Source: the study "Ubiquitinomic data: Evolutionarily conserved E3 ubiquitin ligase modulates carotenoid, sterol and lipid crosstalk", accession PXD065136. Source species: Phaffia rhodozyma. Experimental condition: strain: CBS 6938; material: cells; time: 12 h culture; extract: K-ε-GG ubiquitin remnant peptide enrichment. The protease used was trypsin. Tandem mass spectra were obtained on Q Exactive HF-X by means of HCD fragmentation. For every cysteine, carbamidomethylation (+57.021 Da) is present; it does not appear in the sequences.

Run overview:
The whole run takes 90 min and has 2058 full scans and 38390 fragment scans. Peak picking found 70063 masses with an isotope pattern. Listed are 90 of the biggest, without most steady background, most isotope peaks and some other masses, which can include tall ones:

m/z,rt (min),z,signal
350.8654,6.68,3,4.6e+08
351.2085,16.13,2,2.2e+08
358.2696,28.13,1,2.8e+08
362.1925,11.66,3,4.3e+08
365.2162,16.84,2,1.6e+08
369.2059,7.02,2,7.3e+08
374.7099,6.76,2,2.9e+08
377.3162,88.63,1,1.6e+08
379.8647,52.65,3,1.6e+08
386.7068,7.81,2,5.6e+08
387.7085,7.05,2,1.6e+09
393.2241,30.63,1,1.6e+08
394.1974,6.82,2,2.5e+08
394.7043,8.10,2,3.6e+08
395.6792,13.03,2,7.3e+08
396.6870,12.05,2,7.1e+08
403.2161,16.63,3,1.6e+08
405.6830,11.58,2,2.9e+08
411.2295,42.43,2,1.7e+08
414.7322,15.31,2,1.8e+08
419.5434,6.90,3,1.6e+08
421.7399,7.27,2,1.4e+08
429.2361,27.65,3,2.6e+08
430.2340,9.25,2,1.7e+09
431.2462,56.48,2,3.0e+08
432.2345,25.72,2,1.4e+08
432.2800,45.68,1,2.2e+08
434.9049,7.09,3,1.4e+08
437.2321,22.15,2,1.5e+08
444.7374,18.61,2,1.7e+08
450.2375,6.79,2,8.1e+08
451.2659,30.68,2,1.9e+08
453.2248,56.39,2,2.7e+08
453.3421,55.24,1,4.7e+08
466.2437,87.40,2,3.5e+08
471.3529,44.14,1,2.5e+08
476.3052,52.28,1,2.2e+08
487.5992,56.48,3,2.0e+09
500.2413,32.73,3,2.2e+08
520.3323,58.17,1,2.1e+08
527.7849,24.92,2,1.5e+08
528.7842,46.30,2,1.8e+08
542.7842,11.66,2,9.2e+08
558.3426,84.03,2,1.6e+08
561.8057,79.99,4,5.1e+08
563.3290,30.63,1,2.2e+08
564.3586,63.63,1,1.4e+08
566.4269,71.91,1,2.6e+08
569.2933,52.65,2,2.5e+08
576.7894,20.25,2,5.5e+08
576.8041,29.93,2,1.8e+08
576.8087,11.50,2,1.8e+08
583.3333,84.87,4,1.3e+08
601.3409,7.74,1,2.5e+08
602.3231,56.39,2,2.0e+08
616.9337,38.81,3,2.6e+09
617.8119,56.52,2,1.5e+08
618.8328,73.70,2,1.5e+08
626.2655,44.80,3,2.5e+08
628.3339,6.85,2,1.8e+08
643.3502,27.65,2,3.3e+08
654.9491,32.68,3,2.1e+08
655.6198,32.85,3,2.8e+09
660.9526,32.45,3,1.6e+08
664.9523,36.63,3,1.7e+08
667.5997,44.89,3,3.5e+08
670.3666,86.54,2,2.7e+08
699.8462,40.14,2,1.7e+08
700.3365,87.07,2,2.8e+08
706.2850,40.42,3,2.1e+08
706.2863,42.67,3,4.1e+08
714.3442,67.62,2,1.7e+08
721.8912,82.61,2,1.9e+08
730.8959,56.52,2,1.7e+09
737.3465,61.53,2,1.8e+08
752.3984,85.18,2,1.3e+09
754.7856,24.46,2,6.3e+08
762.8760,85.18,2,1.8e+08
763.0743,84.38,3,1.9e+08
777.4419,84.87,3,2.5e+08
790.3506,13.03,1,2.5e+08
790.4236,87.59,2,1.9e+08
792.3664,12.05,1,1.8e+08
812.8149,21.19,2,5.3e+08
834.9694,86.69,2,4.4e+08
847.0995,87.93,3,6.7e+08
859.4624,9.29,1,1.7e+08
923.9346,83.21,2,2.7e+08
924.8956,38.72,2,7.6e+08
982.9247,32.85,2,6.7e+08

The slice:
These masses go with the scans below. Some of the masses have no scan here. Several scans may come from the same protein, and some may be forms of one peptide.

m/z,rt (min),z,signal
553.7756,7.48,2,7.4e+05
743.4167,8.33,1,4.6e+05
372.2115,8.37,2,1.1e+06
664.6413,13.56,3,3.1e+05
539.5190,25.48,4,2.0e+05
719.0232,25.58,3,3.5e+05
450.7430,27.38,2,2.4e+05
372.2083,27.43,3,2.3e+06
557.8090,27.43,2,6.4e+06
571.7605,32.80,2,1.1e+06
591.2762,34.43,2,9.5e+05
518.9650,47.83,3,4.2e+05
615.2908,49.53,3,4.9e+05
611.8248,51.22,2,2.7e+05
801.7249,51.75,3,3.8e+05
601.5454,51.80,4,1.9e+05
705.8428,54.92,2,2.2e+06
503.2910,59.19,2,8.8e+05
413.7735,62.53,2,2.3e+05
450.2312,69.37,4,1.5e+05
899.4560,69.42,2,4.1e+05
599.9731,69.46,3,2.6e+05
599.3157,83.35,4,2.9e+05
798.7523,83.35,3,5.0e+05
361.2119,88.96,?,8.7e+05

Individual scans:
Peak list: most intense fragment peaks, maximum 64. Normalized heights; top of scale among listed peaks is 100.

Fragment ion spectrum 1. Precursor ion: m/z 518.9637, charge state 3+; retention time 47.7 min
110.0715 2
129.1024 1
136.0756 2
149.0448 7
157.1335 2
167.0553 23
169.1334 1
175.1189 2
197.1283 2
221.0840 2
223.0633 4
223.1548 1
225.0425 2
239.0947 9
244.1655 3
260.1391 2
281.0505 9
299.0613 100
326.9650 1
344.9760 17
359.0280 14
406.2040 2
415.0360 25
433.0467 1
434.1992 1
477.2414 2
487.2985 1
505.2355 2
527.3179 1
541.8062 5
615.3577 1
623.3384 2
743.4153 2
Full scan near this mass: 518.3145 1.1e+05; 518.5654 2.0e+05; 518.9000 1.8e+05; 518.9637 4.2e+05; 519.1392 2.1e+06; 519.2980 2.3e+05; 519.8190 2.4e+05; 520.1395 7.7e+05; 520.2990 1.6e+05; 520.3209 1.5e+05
Leading candidate: LPVYPK[GG]GAQQIAR (prob. 90%)
Source protein: cAMP-dependent protein kinase regulatory subunit (A0A0F7STA5, Phaffia rhodozyma)
What each peak is: y1+ (175.1189), y4+ (487.2985), y5+ (615.3577), y7+ (743.4153), y9++ (541.8062), y10++ (623.3384), imm Y (136.0756)

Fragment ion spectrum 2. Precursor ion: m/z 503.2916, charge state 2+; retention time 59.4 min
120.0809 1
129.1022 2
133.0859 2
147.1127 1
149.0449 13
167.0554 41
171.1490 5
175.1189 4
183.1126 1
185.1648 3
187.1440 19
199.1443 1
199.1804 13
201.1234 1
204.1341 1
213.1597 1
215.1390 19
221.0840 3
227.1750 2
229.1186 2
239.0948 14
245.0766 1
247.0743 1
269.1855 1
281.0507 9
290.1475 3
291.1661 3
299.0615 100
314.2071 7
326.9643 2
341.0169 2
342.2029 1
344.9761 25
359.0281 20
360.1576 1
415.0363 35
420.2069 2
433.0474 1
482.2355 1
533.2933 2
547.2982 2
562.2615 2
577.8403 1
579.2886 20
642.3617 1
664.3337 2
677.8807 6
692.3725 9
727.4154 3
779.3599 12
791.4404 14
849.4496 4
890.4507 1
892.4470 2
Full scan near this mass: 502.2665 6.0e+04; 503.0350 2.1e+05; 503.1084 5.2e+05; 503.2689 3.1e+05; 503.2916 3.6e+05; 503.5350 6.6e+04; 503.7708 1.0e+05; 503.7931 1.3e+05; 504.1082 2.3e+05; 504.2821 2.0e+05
Leading candidate: TLVLPSGYR (prob. 99%)
Source protein: Carboxypeptidase s (A0A0F7SHB6, Phaffia rhodozyma)
What each peak is: y1+ (175.1189), y4+ (482.2355), y5+ (579.2886), y5++ (290.1475), y6+ (692.3725), y7+ (791.4404), b2+ (215.1390), b3+ (314.2071), y5-NH3+ (562.2615), a2+ (187.1440)
Further peaks fit a co-eluting peptide: LIDMLESGK [z=2] - y1+ (147.1127), y2+ (204.1341), b2+ (227.1750), y3+ (291.1661), b3+ (342.2029), y4+ (420.2069), y5+ (533.2933), y6+ (664.3337), y7+ (779.3599), y8+ (892.4470)

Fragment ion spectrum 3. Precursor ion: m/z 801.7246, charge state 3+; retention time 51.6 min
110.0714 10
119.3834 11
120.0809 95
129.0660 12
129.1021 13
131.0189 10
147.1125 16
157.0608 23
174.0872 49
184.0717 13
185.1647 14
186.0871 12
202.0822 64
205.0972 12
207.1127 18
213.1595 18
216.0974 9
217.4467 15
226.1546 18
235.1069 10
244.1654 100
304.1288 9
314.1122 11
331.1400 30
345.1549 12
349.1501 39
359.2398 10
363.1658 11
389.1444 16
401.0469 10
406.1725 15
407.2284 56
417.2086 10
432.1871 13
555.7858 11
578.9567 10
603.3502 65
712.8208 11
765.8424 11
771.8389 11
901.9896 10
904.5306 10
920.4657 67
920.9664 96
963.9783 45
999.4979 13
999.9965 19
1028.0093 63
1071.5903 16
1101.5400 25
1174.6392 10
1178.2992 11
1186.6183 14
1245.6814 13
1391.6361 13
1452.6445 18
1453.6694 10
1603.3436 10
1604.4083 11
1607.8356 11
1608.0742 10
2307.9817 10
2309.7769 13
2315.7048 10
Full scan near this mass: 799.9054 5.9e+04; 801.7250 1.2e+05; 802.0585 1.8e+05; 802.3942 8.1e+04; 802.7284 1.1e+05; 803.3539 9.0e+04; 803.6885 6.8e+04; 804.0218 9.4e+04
Leading candidate: NSFGASPSGSHEASEK[GG]LPVYPK (prob. 99%)
Source protein: cAMP-dependent protein kinase regulatory subunit (A0A0F7STA5, Phaffia rhodozyma)
What each peak is: y1+ (147.1125), y2+ (244.1654), y3+ (407.2284), y5+ (603.3502), y9+ (1174.6392), y10+ (1245.6814), y16++ (920.4657), y17++ (963.9783), y18++ (999.4979), y19++ (1028.0093), y20++ (1101.5400), b2+ (202.0822), b3+ (349.1501), b4+ (406.1725), y1-H2O+ (129.1021), y2-H2O+ (226.1546), b2-H2O+ (184.0717), b3-H2O+ (331.1400), b4-NH3+ (389.1444), a2+ (174.0872), internal-GA (129.0660), internal-FG (205.0972), internal-SF-CO (207.1127), internal-GAS (216.0974), internal-SF (235.1069), internal-SFGA (363.1658), imm H (110.0714), imm F (120.0809), y16++ M+1 (920.9664), y18++ M+1 (999.9965)

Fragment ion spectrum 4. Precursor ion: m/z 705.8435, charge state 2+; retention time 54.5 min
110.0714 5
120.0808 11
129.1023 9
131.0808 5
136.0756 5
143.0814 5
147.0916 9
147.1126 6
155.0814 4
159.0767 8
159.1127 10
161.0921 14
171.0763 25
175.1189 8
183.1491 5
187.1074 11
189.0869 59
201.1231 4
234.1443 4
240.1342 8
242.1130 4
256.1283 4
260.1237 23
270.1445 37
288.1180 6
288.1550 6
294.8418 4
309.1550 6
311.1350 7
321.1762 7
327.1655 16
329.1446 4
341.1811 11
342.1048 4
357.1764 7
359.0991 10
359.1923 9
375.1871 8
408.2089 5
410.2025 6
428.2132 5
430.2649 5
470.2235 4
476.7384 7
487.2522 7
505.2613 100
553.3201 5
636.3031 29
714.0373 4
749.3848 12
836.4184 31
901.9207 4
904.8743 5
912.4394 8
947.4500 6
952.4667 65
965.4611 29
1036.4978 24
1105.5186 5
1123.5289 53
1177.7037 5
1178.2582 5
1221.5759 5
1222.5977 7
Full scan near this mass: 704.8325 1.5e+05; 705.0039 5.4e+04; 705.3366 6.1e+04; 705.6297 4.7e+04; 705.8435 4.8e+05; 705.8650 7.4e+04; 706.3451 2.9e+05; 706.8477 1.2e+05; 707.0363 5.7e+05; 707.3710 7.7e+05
Leading candidate: TSVSAESLMPSSSK (prob. 99%)
Source protein: cAMP-dependent protein kinase regulatory subunit (A0A0F7STA5, Phaffia rhodozyma)
What each peak is: y1+ (147.1126), y2+ (234.1443), y3+ (321.1762), y4+ (408.2089), y5+ (505.2613), y6+ (636.3031), y7+ (749.3848), y8+ (836.4184), y9+ (965.4611), y10+ (1036.4978), y11+ (1123.5289), y12+ (1222.5977), b2+ (189.0869), b3+ (288.1550), b4+ (375.1871), y1-H2O+ (129.1023), y5-H2O+ (487.2522), y8-NH3++ (410.2025), y9-H2O+ (947.4500), y11-H2O+ (1105.5186), b2-H2O+ (171.0763), b3-H2O+ (270.1445), b4-H2O+ (357.1764), b5-H2O+ (428.2132), a2+ (161.0921), internal-SA-CO (131.0808), internal-SA (159.0767), internal-SV-CO (159.1127), internal-SV (187.1074), internal-SL (201.1231), internal-SAE (288.1180)

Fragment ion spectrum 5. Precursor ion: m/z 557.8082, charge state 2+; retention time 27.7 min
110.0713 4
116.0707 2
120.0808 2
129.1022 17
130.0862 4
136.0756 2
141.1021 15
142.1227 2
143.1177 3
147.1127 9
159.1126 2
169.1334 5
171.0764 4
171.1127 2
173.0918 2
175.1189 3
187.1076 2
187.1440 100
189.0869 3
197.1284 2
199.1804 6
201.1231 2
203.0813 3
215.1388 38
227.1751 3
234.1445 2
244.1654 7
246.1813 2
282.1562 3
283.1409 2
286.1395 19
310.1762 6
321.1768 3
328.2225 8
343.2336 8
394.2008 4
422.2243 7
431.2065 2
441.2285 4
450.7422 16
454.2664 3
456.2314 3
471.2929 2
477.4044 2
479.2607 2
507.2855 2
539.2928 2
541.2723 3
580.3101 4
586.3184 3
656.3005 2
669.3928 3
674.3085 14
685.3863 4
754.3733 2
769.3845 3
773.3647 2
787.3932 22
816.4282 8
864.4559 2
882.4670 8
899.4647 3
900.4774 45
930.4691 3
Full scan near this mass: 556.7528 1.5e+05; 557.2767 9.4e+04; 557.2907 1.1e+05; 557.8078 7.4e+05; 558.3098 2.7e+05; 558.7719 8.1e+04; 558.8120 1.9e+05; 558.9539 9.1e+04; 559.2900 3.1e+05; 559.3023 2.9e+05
Leading candidate: TILLDHTSSK (prob. 99%)
Source protein: cAMP-dependent protein kinase regulatory subunit (A0A0F7STA5, Phaffia rhodozyma)
What each peak is: y1+ (147.1127), y2+ (234.1445), y3+ (321.1768), y4+ (422.2243), y6+ (674.3085), y7+ (787.3932), y7++ (394.2008), y8+ (900.4774), y8++ (450.7422), y9++ (507.2855), b2+ (215.1388), b3+ (328.2225), y1-H2O+ (129.1022), y1-NH3+ (130.0862), y5-H2O+ (541.2723), y6-H2O+ (656.3005), y7-H2O+ (769.3845), y8-H2O+ (882.4670), b2-H2O+ (197.1284), a2+ (187.1440), internal-TS-H2O (171.0764), internal-TS (189.0869), internal-IL-CO (199.1804), internal-IL (227.1751), internal-LLDH (479.2607), imm H (110.0713)

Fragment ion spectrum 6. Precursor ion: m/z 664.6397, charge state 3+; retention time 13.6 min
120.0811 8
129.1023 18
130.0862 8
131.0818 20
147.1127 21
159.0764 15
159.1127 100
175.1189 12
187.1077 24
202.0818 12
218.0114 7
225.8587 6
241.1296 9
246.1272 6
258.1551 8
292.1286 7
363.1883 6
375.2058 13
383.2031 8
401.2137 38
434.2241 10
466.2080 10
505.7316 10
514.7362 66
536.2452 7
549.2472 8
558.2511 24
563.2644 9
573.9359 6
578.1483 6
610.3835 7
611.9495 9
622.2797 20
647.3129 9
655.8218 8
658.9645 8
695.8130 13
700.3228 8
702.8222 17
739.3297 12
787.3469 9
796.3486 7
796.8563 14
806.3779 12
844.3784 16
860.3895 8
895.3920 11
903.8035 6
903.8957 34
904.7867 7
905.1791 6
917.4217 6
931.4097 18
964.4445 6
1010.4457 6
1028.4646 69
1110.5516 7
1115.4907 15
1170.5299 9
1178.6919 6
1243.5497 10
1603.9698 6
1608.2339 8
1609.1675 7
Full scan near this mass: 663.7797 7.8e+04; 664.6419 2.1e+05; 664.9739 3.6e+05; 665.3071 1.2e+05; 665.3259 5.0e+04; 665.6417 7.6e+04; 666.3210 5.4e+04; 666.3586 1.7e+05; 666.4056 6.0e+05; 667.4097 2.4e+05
Leading candidate: SAK[GG]NSFGASPSGSHEASEK (prob. 99%)
Source protein: cAMP-dependent protein kinase regulatory subunit (A0A0F7STA5, Phaffia rhodozyma)
What each peak is: y1+ (147.1127), y3+ (363.1883), y4+ (434.2241), y5+ (563.2644), y6+ (700.3228), y7+ (787.3469), y8+ (844.3784), y9+ (931.4097), y9++ (466.2080), y10+ (1028.4646), y10++ (514.7362), y11+ (1115.4907), y11++ (558.2511), y13+ (1243.5497), y13++ (622.2797), y14++ (695.8130), y15++ (739.3297), y16++ (796.3486), y17++ (917.4217), y17+++ (611.9495), b2+ (159.0764), b3+ (401.2137), b7+ (806.3779), b9+ (964.4445), y1-H2O+ (129.1023), y1-NH3+ (130.0862), y10-H2O+ (1010.4457), y10-H2O++ (505.7316), y11-H2O++ (549.2472), b3-H2O+ (383.2031), b8-NH3+ (860.3895), a2+ (131.0818), precursor-NH3+++ (658.9645), internal-NS (202.0818), internal-SFG (292.1286), imm F (120.0811), y16++ M+1 (796.8563)

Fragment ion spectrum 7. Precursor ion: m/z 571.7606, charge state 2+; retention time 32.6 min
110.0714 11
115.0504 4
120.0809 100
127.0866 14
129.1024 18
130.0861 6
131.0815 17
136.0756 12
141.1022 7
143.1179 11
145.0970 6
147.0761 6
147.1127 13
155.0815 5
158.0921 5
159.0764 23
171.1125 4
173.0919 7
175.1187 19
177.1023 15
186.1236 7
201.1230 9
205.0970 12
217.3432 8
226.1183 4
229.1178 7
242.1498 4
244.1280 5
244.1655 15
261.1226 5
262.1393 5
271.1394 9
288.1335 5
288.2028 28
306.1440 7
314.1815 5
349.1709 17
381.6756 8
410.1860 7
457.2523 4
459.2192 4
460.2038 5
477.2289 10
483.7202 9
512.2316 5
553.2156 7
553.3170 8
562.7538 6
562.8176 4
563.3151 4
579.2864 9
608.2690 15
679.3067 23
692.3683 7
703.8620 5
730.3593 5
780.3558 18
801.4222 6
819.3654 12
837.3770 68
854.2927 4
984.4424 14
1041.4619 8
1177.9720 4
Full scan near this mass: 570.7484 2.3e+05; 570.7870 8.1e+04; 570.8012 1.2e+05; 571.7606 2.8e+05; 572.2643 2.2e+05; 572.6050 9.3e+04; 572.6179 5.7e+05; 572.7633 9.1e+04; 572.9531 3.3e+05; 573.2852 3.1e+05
Leading candidate: TGFGTAMQSDK (prob. 99%)
Source protein: Derlin (A0A0F7SQC3, Phaffia rhodozyma)
What each peak is: y1+ (147.1127), y2+ (262.1393), y3+ (349.1709), y4+ (477.2289), y5+ (608.2690), y6+ (679.3067), y7+ (780.3558), y8+ (837.3770), y9+ (984.4424), y10+ (1041.4619), b2+ (159.0764), b3+ (306.1440), y1-H2O+ (129.1024), y1-NH3+ (130.0861), y2-H2O+ (244.1280), y4-H2O+ (459.2192), y4-NH3+ (460.2038), y7-H2O++ (381.6756), y8-H2O+ (819.3654), y8-H2O++ (410.1860), y9-H2O++ (483.7202), y10-H2O++ (512.2316), b3-H2O+ (288.1335), a2+ (131.0815), precursor-H2O++ (562.7538), internal-TA-CO (145.0970), internal-TA-H2O (155.0815), internal-TA (173.0919), internal-GF-CO (177.1023), internal-GF (205.0970), imm F (120.0809)

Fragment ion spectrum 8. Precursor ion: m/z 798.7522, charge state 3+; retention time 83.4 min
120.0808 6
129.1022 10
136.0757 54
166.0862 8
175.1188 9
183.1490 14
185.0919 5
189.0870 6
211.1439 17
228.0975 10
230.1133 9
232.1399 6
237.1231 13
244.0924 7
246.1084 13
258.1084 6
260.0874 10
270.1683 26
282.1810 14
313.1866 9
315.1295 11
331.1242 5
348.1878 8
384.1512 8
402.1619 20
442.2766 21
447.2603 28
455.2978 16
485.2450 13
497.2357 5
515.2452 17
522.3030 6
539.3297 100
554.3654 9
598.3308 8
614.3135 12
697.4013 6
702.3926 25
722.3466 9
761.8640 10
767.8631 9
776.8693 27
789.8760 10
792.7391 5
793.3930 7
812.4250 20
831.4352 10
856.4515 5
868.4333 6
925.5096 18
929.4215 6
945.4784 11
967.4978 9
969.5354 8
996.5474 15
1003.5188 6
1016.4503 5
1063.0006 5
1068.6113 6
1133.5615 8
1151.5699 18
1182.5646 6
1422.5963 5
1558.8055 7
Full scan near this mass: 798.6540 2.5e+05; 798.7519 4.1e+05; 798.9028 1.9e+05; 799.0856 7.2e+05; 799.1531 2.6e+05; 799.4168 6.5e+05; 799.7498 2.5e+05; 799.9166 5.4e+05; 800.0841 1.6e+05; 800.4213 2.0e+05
Leading candidate: TSPFNHALVTTTQAIDVIHGGSK (prob. 90%)
Source protein: Carboxypeptidase s (A0A0F7SHB6, Phaffia rhodozyma)
What each peak is: y4+ (348.1878), y5+ (485.2450), y6+ (598.3308), y7+ (697.4013), y8+ (812.4250), y9+ (925.5096), y10+ (996.5474), b2+ (189.0870), b8+ (868.4333), b9+ (967.4978), y1-H2O+ (129.1022), y4-NH3++ (166.0862), imm F (120.0808)

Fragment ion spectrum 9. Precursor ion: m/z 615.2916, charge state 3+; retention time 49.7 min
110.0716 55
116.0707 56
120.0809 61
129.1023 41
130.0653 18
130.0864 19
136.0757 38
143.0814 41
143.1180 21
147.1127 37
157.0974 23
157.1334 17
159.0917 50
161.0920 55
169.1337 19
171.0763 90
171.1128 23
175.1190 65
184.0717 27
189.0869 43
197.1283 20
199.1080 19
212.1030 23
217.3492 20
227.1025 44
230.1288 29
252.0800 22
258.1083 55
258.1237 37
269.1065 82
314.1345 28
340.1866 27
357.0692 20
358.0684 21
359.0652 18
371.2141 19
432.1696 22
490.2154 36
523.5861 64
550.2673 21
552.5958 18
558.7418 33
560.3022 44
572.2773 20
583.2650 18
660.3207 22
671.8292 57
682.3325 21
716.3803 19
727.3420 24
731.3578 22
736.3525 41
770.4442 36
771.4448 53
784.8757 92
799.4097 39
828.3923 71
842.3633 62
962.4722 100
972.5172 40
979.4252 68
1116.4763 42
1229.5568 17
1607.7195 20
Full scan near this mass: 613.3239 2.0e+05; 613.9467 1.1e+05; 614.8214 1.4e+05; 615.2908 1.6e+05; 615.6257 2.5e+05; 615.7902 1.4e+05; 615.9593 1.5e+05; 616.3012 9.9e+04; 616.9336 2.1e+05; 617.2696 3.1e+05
Leading candidate: STSPEILHHCVNYMR (prob. 99%)
Source protein: (2E,6E)-farnesyl diphosphate synthase (A0A0F7SEW9, Phaffia rhodozyma)
What each peak is: y1+ (175.1190), y4+ (583.2650), y5+ (682.3325), y6+ (842.3633), y7+ (979.4252), y7++ (490.2154), y8+ (1116.4763), y8++ (558.7418), y9+ (1229.5568), y10++ (671.8292), y11++ (736.3525), y12++ (784.8757), y12+++ (523.5861), y13++ (828.3923), y13+++ (552.5958), b2+ (189.0869), y11-H2O++ (727.3420), b2-H2O+ (171.0763), b3-H2O+ (258.1083), a2+ (161.0920), internal-PE-CO (199.1080), internal-PE (227.1025), internal-SPE (314.1345), internal-PEI (340.1866), imm H (110.0716), imm Y (136.0757)

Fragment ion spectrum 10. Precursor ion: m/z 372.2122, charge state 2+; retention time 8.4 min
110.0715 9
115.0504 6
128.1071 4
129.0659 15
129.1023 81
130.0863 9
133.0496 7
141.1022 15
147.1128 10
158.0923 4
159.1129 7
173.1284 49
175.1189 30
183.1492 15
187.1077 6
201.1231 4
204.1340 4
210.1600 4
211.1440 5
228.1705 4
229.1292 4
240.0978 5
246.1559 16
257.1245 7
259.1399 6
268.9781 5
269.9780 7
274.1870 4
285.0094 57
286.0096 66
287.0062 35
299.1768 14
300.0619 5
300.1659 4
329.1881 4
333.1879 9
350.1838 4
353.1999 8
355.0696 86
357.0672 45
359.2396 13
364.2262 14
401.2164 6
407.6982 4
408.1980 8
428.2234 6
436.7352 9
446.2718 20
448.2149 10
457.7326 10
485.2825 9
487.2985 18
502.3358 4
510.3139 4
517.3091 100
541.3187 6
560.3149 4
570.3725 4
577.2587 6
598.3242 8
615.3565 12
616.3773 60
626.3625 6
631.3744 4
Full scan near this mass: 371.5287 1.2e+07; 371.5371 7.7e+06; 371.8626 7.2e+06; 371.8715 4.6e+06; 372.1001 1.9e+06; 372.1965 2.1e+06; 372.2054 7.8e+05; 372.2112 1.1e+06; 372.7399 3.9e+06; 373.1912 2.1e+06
Against scan 1, the neutral mass is about 811.46 Da lighter. The peaks in common include that scan's y1+, y4+ and y5+.
Leading candidate: GAQQIAR (prob. 85%) / anything else (prob. 15%)
Source protein: cAMP-dependent protein kinase regulatory subunit (A0A0F7STA5, Phaffia rhodozyma)
What each peak is: y1+ (175.1189), y2+ (246.1559), y3+ (359.2396), y4+ (487.2985), y5+ (615.3565), b2+ (129.0659), b3+ (257.1245), y1-NH3+ (158.0923), b3-NH3+ (240.0978), a3+ (229.1292)

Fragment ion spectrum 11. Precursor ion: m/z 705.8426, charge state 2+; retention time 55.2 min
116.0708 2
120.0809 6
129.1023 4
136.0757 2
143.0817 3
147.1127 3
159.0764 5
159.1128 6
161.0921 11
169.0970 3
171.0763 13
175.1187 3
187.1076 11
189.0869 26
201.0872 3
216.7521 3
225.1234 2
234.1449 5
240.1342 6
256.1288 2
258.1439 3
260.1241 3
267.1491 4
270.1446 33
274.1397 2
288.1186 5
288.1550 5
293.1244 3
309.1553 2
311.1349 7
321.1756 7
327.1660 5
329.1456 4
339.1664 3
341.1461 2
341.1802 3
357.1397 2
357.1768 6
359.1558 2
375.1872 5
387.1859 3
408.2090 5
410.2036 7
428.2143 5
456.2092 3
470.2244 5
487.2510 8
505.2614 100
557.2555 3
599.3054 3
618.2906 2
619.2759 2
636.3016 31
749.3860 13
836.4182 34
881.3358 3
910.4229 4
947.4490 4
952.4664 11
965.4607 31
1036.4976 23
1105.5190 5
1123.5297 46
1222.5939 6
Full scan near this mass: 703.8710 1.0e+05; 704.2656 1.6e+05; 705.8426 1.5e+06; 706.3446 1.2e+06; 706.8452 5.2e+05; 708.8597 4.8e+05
Same precursor as scan 4. Shared peaks include scan 4's y5+, y6+, y7+, y8+, y9+, y10+, y11+ and y12+.
Leading candidate: TSVSAESLMPSSSK (prob. 99%)
Source protein: cAMP-dependent protein kinase regulatory subunit (A0A0F7STA5, Phaffia rhodozyma)
What each peak is: y1+ (147.1127), y2+ (234.1449), y3+ (321.1756), y4+ (408.2090), y5+ (505.2614), y6+ (636.3016), y7+ (749.3860), y8+ (836.4182), y9+ (965.4607), y10+ (1036.4976), y11+ (1123.5297), y12+ (1222.5939), b2+ (189.0869), b3+ (288.1550), b4+ (375.1872), y1-H2O+ (129.1023), y5-H2O+ (487.2510), y6-H2O+ (618.2906), y6-NH3+ (619.2759), y8-NH3++ (410.2036), y9-H2O+ (947.4490), y11-H2O+ (1105.5190), b2-H2O+ (171.0763), b3-H2O+ (270.1446), b4-H2O+ (357.1768), b5-H2O+ (428.2143), b6-H2O+ (557.2555), a2+ (161.0921), internal-SA (159.0764), internal-SV-CO (159.1128), internal-SV-H2O (169.0970), internal-SV (187.1076), internal-AE (201.0872), internal-VSA-H2O (240.1342), internal-SVS-H2O (256.1288), internal-VSA (258.1439), internal-SVS (274.1397), internal-SAE (288.1186), internal-PSSS (359.1558), internal-VSAE (387.1859)

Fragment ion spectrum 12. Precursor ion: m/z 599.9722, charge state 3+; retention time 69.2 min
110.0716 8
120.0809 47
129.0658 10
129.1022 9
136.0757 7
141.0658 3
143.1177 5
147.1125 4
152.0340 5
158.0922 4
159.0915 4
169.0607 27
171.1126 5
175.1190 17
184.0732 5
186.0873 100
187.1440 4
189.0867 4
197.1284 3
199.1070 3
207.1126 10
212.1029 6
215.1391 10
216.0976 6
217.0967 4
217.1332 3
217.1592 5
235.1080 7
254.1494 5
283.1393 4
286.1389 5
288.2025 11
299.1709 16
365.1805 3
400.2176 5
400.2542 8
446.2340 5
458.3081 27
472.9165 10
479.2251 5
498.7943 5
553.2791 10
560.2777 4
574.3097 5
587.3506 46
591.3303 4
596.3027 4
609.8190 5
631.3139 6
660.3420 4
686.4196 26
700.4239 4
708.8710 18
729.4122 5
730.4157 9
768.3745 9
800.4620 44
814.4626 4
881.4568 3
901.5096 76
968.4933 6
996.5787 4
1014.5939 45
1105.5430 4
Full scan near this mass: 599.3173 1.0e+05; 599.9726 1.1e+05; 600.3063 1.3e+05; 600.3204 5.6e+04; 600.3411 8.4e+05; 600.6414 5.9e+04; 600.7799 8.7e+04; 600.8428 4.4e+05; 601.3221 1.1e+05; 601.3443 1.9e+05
Leading candidate: FSFPTIHSIHANPSSR (prob. 99%)
Source protein: (2E,6E)-farnesyl diphosphate synthase (A0A0F7SEW9, Phaffia rhodozyma)
What each peak is: y1+ (175.1190), y4+ (446.2340), y5+ (560.2777), y6+ (631.3139), y7+ (768.3745), y8+ (881.4568), y9+ (968.4933), y10+ (1105.5430), y10++ (553.2791), y11++ (609.8190), y12++ (660.3420), y13++ (708.8710), y13+++ (472.9165), b2+ (235.1080), b4+ (479.2251), y1-NH3+ (158.0922), b2-H2O+ (217.0967), a2+ (207.1126), internal-ANP (283.1393), imm H (110.0716), imm F (120.0809)
Further peaks fit a co-eluting peptide: GQLTNVEGIIR [z=2] - b2+ (186.0873), y2+ (288.2025), b3+ (299.1709), b4+ (400.2176), y4+ (458.3081), y5+ (587.3506), y6+ (686.4196), y7+ (800.4620), y8+ (901.5096), y9+ (1014.5939)

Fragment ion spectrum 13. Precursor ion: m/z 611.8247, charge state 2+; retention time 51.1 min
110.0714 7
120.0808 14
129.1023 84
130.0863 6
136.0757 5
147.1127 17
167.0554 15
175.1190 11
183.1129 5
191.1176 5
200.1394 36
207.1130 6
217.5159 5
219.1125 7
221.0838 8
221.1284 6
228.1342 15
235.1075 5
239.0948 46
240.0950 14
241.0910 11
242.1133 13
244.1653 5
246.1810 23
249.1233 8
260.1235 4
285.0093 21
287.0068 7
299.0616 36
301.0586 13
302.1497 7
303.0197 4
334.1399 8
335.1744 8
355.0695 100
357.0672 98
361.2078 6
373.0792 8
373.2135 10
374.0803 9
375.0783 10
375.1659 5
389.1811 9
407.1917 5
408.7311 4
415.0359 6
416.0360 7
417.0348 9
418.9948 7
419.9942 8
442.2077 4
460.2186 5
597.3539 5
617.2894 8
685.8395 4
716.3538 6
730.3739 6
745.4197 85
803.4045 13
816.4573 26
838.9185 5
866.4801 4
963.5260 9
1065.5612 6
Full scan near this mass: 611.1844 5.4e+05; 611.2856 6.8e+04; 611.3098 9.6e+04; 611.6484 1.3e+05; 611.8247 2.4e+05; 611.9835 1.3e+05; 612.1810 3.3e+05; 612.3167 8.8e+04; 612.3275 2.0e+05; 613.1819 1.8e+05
Leading candidate: ASTFAPSSSIVR (prob. 90%)
Source protein: cAMP-dependent protein kinase regulatory subunit (A0A0F7STA5, Phaffia rhodozyma)
What each peak is: y1+ (175.1190), y7+ (745.4197), y7++ (373.2135), y8+ (816.4573), y8++ (408.7311), y9+ (963.5260), b3+ (260.1235), b4+ (407.1917), b3-H2O+ (242.1133), b4-H2O+ (389.1811), b5-H2O+ (460.2186), imm F (120.0808)

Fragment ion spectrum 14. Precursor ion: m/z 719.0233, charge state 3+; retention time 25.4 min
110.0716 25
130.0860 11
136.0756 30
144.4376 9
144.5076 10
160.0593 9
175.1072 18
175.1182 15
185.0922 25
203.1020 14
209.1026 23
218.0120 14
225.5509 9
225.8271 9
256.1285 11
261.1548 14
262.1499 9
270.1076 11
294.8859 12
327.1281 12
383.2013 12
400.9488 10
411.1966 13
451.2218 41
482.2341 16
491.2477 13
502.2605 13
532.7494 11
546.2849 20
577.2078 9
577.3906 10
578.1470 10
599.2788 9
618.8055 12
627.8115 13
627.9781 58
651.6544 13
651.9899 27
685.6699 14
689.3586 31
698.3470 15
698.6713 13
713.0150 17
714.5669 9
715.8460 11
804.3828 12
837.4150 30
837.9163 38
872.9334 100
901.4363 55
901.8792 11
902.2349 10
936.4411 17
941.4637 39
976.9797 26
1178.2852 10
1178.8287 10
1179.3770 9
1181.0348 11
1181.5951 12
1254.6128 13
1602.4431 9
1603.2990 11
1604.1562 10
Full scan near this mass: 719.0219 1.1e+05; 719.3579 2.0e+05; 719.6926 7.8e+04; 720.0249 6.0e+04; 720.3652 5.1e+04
Leading candidate: TTAHASRPPATYPDSTQTPR (prob. 99%)
Source protein: Transcription initiation factor TFIID subunit 4 (A0A0F7SQJ4, Phaffia rhodozyma)
What each peak is: y1+ (175.1182), y6+ (689.3586), y7+ (804.3828), y8+ (901.4363), y8++ (451.2218), y9++ (532.7494), y13++ (715.8460), y15++ (837.4150), y16++ (872.9334), y17++ (941.4637), y17+++ (627.9781), y18++ (976.9797), y18+++ (651.6544), b2+ (203.1020), b4+ (411.1966), b5+ (482.2341), b11++ (546.2849), b12+ (1254.6128), b12++ (627.8115), b2-H2O+ (185.0922), b3-H2O+ (256.1285), a2+ (175.1072), a4+ (383.2013), precursor-H2O+++ (713.0150), internal-AH (209.1026), imm H (110.0716), imm Y (136.0756), y18+++ M+1 (651.9899), y15++ M+1 (837.9163)

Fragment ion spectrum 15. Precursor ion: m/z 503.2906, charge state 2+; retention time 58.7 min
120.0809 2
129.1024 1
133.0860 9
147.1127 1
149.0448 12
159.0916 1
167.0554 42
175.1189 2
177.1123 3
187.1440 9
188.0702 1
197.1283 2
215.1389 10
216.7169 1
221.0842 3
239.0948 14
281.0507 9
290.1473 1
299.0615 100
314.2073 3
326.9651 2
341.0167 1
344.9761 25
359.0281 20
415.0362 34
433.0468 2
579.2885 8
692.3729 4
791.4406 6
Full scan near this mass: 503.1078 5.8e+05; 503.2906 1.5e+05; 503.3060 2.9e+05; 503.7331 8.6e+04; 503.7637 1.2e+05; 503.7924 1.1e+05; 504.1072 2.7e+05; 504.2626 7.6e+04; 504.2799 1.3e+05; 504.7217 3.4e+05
The same precursor as scan 2. Recurring here: scan 2's b2+, b3+, y1+, y5+, y5++, y6+ and y7+.
Leading candidate: TLVLPSGYR (prob. 90%)
Source protein: Carboxypeptidase s (A0A0F7SHB6, Phaffia rhodozyma)
What each peak is: y1+ (175.1189), y5+ (579.2885), y5++ (290.1473), y6+ (692.3729), y7+ (791.4406), b2+ (215.1389), b3+ (314.2073), b2-H2O+ (197.1283), a2+ (187.1440)

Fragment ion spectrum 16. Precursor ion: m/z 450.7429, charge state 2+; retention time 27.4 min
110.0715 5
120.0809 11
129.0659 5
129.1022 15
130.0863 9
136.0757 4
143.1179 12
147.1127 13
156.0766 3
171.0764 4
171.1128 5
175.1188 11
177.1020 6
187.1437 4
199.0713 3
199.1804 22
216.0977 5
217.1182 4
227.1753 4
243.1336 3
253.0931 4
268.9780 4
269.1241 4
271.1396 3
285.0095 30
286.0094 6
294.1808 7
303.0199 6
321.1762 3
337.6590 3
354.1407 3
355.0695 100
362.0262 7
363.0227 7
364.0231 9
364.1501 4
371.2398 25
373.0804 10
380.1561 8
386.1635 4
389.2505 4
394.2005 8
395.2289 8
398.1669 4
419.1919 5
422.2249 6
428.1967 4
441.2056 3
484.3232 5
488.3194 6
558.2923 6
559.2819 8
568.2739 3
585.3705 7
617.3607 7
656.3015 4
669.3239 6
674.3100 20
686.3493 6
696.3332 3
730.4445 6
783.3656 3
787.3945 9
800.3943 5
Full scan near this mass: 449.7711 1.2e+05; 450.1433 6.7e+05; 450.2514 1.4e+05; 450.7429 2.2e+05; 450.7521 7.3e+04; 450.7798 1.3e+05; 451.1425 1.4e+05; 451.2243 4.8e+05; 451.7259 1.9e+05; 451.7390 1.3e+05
Compared with scan 5, this peptide measures about 214.13 Da lighter. The peaks in common include scan 5's y1+, y3+, y4+, y6+, y7+ and y7++.
Leading candidate: LLDHTSSK (prob. 99%)
Source protein: cAMP-dependent protein kinase regulatory subunit (A0A0F7STA5, Phaffia rhodozyma)
What each peak is: y1+ (147.1127), y3+ (321.1762), y4+ (422.2249), y5+ (559.2819), y6+ (674.3100), y6++ (337.6590), y7+ (787.3945), y7++ (394.2005), b2+ (227.1753), y1-H2O+ (129.1022), y1-NH3+ (130.0863), y2-NH3+ (217.1182), y5-H2O++ (271.1396), y6-H2O+ (656.3015), a2+ (199.1804), internal-DHT (354.1407), imm H (110.0715)

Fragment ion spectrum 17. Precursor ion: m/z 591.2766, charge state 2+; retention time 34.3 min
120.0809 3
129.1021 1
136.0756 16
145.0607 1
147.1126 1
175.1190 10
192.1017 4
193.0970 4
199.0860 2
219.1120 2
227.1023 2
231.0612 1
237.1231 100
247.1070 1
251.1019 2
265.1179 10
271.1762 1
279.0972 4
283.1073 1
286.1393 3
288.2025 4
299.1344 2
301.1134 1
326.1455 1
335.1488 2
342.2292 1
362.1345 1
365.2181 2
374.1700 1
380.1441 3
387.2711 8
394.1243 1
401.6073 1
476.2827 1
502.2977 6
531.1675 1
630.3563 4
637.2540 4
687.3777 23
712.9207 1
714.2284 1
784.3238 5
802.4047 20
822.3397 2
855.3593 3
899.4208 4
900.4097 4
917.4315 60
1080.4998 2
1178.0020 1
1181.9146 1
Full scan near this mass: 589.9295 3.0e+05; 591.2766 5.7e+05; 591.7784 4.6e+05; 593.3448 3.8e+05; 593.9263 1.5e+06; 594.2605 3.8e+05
Leading candidate: TYDDGQDVIR (prob. 99%)
Source protein: cAMP-dependent protein kinase regulatory subunit (A0A0F7STA5, Phaffia rhodozyma)
What each peak is: y1+ (175.1190), y2+ (288.2025), y3+ (387.2711), y4+ (502.2977), y5+ (630.3563), y6+ (687.3777), y7+ (802.4047), y8+ (917.4315), y9+ (1080.4998), b2+ (265.1179), b3+ (380.1441), y2-NH3+ (271.1762), y8-H2O+ (899.4208), y8-NH3+ (900.4097), b2-H2O+ (247.1070), b3-H2O+ (362.1345), a2+ (237.1231), internal-DD (231.0612), internal-YD-CO (251.1019), internal-YD (279.0972), internal-DGQ (301.1134), internal-YDD (394.1243), imm Y (136.0756)

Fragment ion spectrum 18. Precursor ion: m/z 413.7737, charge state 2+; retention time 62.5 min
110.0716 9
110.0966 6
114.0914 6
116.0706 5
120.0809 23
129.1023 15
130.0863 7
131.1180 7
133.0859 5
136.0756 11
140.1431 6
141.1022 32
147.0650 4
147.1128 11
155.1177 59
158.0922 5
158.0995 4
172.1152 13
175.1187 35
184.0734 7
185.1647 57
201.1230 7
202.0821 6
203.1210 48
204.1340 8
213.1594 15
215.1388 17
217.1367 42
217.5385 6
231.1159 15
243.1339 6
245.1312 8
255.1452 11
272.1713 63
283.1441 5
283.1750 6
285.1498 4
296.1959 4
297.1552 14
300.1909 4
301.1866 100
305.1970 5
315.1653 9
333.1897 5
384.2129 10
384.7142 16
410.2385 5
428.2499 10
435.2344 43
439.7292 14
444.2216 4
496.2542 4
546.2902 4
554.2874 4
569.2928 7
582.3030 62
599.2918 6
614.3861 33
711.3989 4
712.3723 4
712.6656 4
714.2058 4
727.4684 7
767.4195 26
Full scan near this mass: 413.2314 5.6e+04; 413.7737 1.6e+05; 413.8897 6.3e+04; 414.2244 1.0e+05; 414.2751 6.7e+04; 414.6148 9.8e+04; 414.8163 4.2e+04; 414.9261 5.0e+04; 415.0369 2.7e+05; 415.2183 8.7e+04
Leading candidate: VLSLLPGK (prob. 99%)
Source protein: Carboxypeptidase s (A0A0F7SHB6, Phaffia rhodozyma)
What each peak is: y1+ (147.1128), y2+ (204.1340), y3+ (301.1866), y6+ (614.3861), y7+ (727.4684), b2+ (213.1594), b3+ (300.1909), y1-H2O+ (129.1023), y1-NH3+ (130.0863), y3-H2O+ (283.1750), a2+ (185.1647)

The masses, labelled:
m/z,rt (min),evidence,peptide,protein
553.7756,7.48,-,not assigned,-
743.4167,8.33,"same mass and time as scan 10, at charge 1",GAQQIAR,cAMP-dependent protein kinase regulatory subunit (A0A0F7STA5)
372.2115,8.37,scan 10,GAQQIAR,cAMP-dependent protein kinase regulatory subunit (A0A0F7STA5)
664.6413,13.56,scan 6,SAK[GG]NSFGASPSGSHEASEK,cAMP-dependent protein kinase regulatory subunit (A0A0F7STA5)
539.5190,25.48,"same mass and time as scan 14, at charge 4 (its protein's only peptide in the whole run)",TTAHASRPPATYPDSTQTPR,Transcription initiation factor TFIID subunit 4 (A0A0F7SQJ4) (rests on one peptide)
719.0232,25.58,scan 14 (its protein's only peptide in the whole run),TTAHASRPPATYPDSTQTPR,Transcription initiation factor TFIID subunit 4 (A0A0F7SQJ4) (rests on one peptide)
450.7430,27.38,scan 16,LLDHTSSK,cAMP-dependent protein kinase regulatory subunit (A0A0F7STA5)
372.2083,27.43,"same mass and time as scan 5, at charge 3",TILLDHTSSK,cAMP-dependent protein kinase regulatory subunit (A0A0F7STA5)
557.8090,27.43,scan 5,TILLDHTSSK,cAMP-dependent protein kinase regulatory subunit (A0A0F7STA5)
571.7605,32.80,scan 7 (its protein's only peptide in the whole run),TGFGTAMQSDK,Derlin (A0A0F7SQC3) (rests on one peptide)
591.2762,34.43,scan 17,TYDDGQDVIR,cAMP-dependent protein kinase regulatory subunit (A0A0F7STA5)
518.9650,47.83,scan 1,LPVYPK[GG]GAQQIAR,cAMP-dependent protein kinase regulatory subunit (A0A0F7STA5)
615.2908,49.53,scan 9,STSPEILHHCVNYMR,"(2E,6E)-farnesyl diphosphate synthase (A0A0F7SEW9)"
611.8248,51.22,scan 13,ASTFAPSSSIVR,cAMP-dependent protein kinase regulatory subunit (A0A0F7STA5)
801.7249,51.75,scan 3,NSFGASPSGSHEASEK[GG]LPVYPK,cAMP-dependent protein kinase regulatory subunit (A0A0F7STA5)
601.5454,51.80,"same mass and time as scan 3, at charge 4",NSFGASPSGSHEASEK[GG]LPVYPK,cAMP-dependent protein kinase regulatory subunit (A0A0F7STA5)
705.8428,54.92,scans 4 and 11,TSVSAESLMPSSSK,cAMP-dependent protein kinase regulatory subunit (A0A0F7STA5)
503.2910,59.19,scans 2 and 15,TLVLPSGYR,Carboxypeptidase s (A0A0F7SHB6)
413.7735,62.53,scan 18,VLSLLPGK,Carboxypeptidase s (A0A0F7SHB6)
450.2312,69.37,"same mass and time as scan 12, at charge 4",FSFPTIHSIHANPSSR,"(2E,6E)-farnesyl diphosphate synthase (A0A0F7SEW9)"
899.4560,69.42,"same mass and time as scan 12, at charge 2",FSFPTIHSIHANPSSR,"(2E,6E)-farnesyl diphosphate synthase (A0A0F7SEW9)"
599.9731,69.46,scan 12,FSFPTIHSIHANPSSR,"(2E,6E)-farnesyl diphosphate synthase (A0A0F7SEW9)"
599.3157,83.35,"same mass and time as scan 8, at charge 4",TSPFNHALVTTTQAIDVIHGGSK,Carboxypeptidase s (A0A0F7SHB6)
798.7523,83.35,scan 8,TSPFNHALVTTTQAIDVIHGGSK,Carboxypeptidase s (A0A0F7SHB6)
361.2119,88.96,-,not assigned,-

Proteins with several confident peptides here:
- Scans 1, 3, 4, 5, 6, 10, 11, 13, 16 and 17: 9 peptides of cAMP-dependent protein kinase regulatory subunit (A0A0F7STA5, Phaffia rhodozyma). These scans cover residues 39-50, 170-215, 330-339 and 372-381 of its 473 residues.
- Scans 2, 8, 15 and 18: 3 peptides of Carboxypeptidase s (A0A0F7SHB6, Phaffia rhodozyma). These scans cover residues 25-32, 669-677 and 970-992 of its 1170 residues.
- Scans 9 and 12: 2 peptides of (2E,6E)-farnesyl diphosphate synthase (A0A0F7SEW9, Phaffia rhodozyma). These scans cover residues 331-346 and 356-370 of its 437 residues.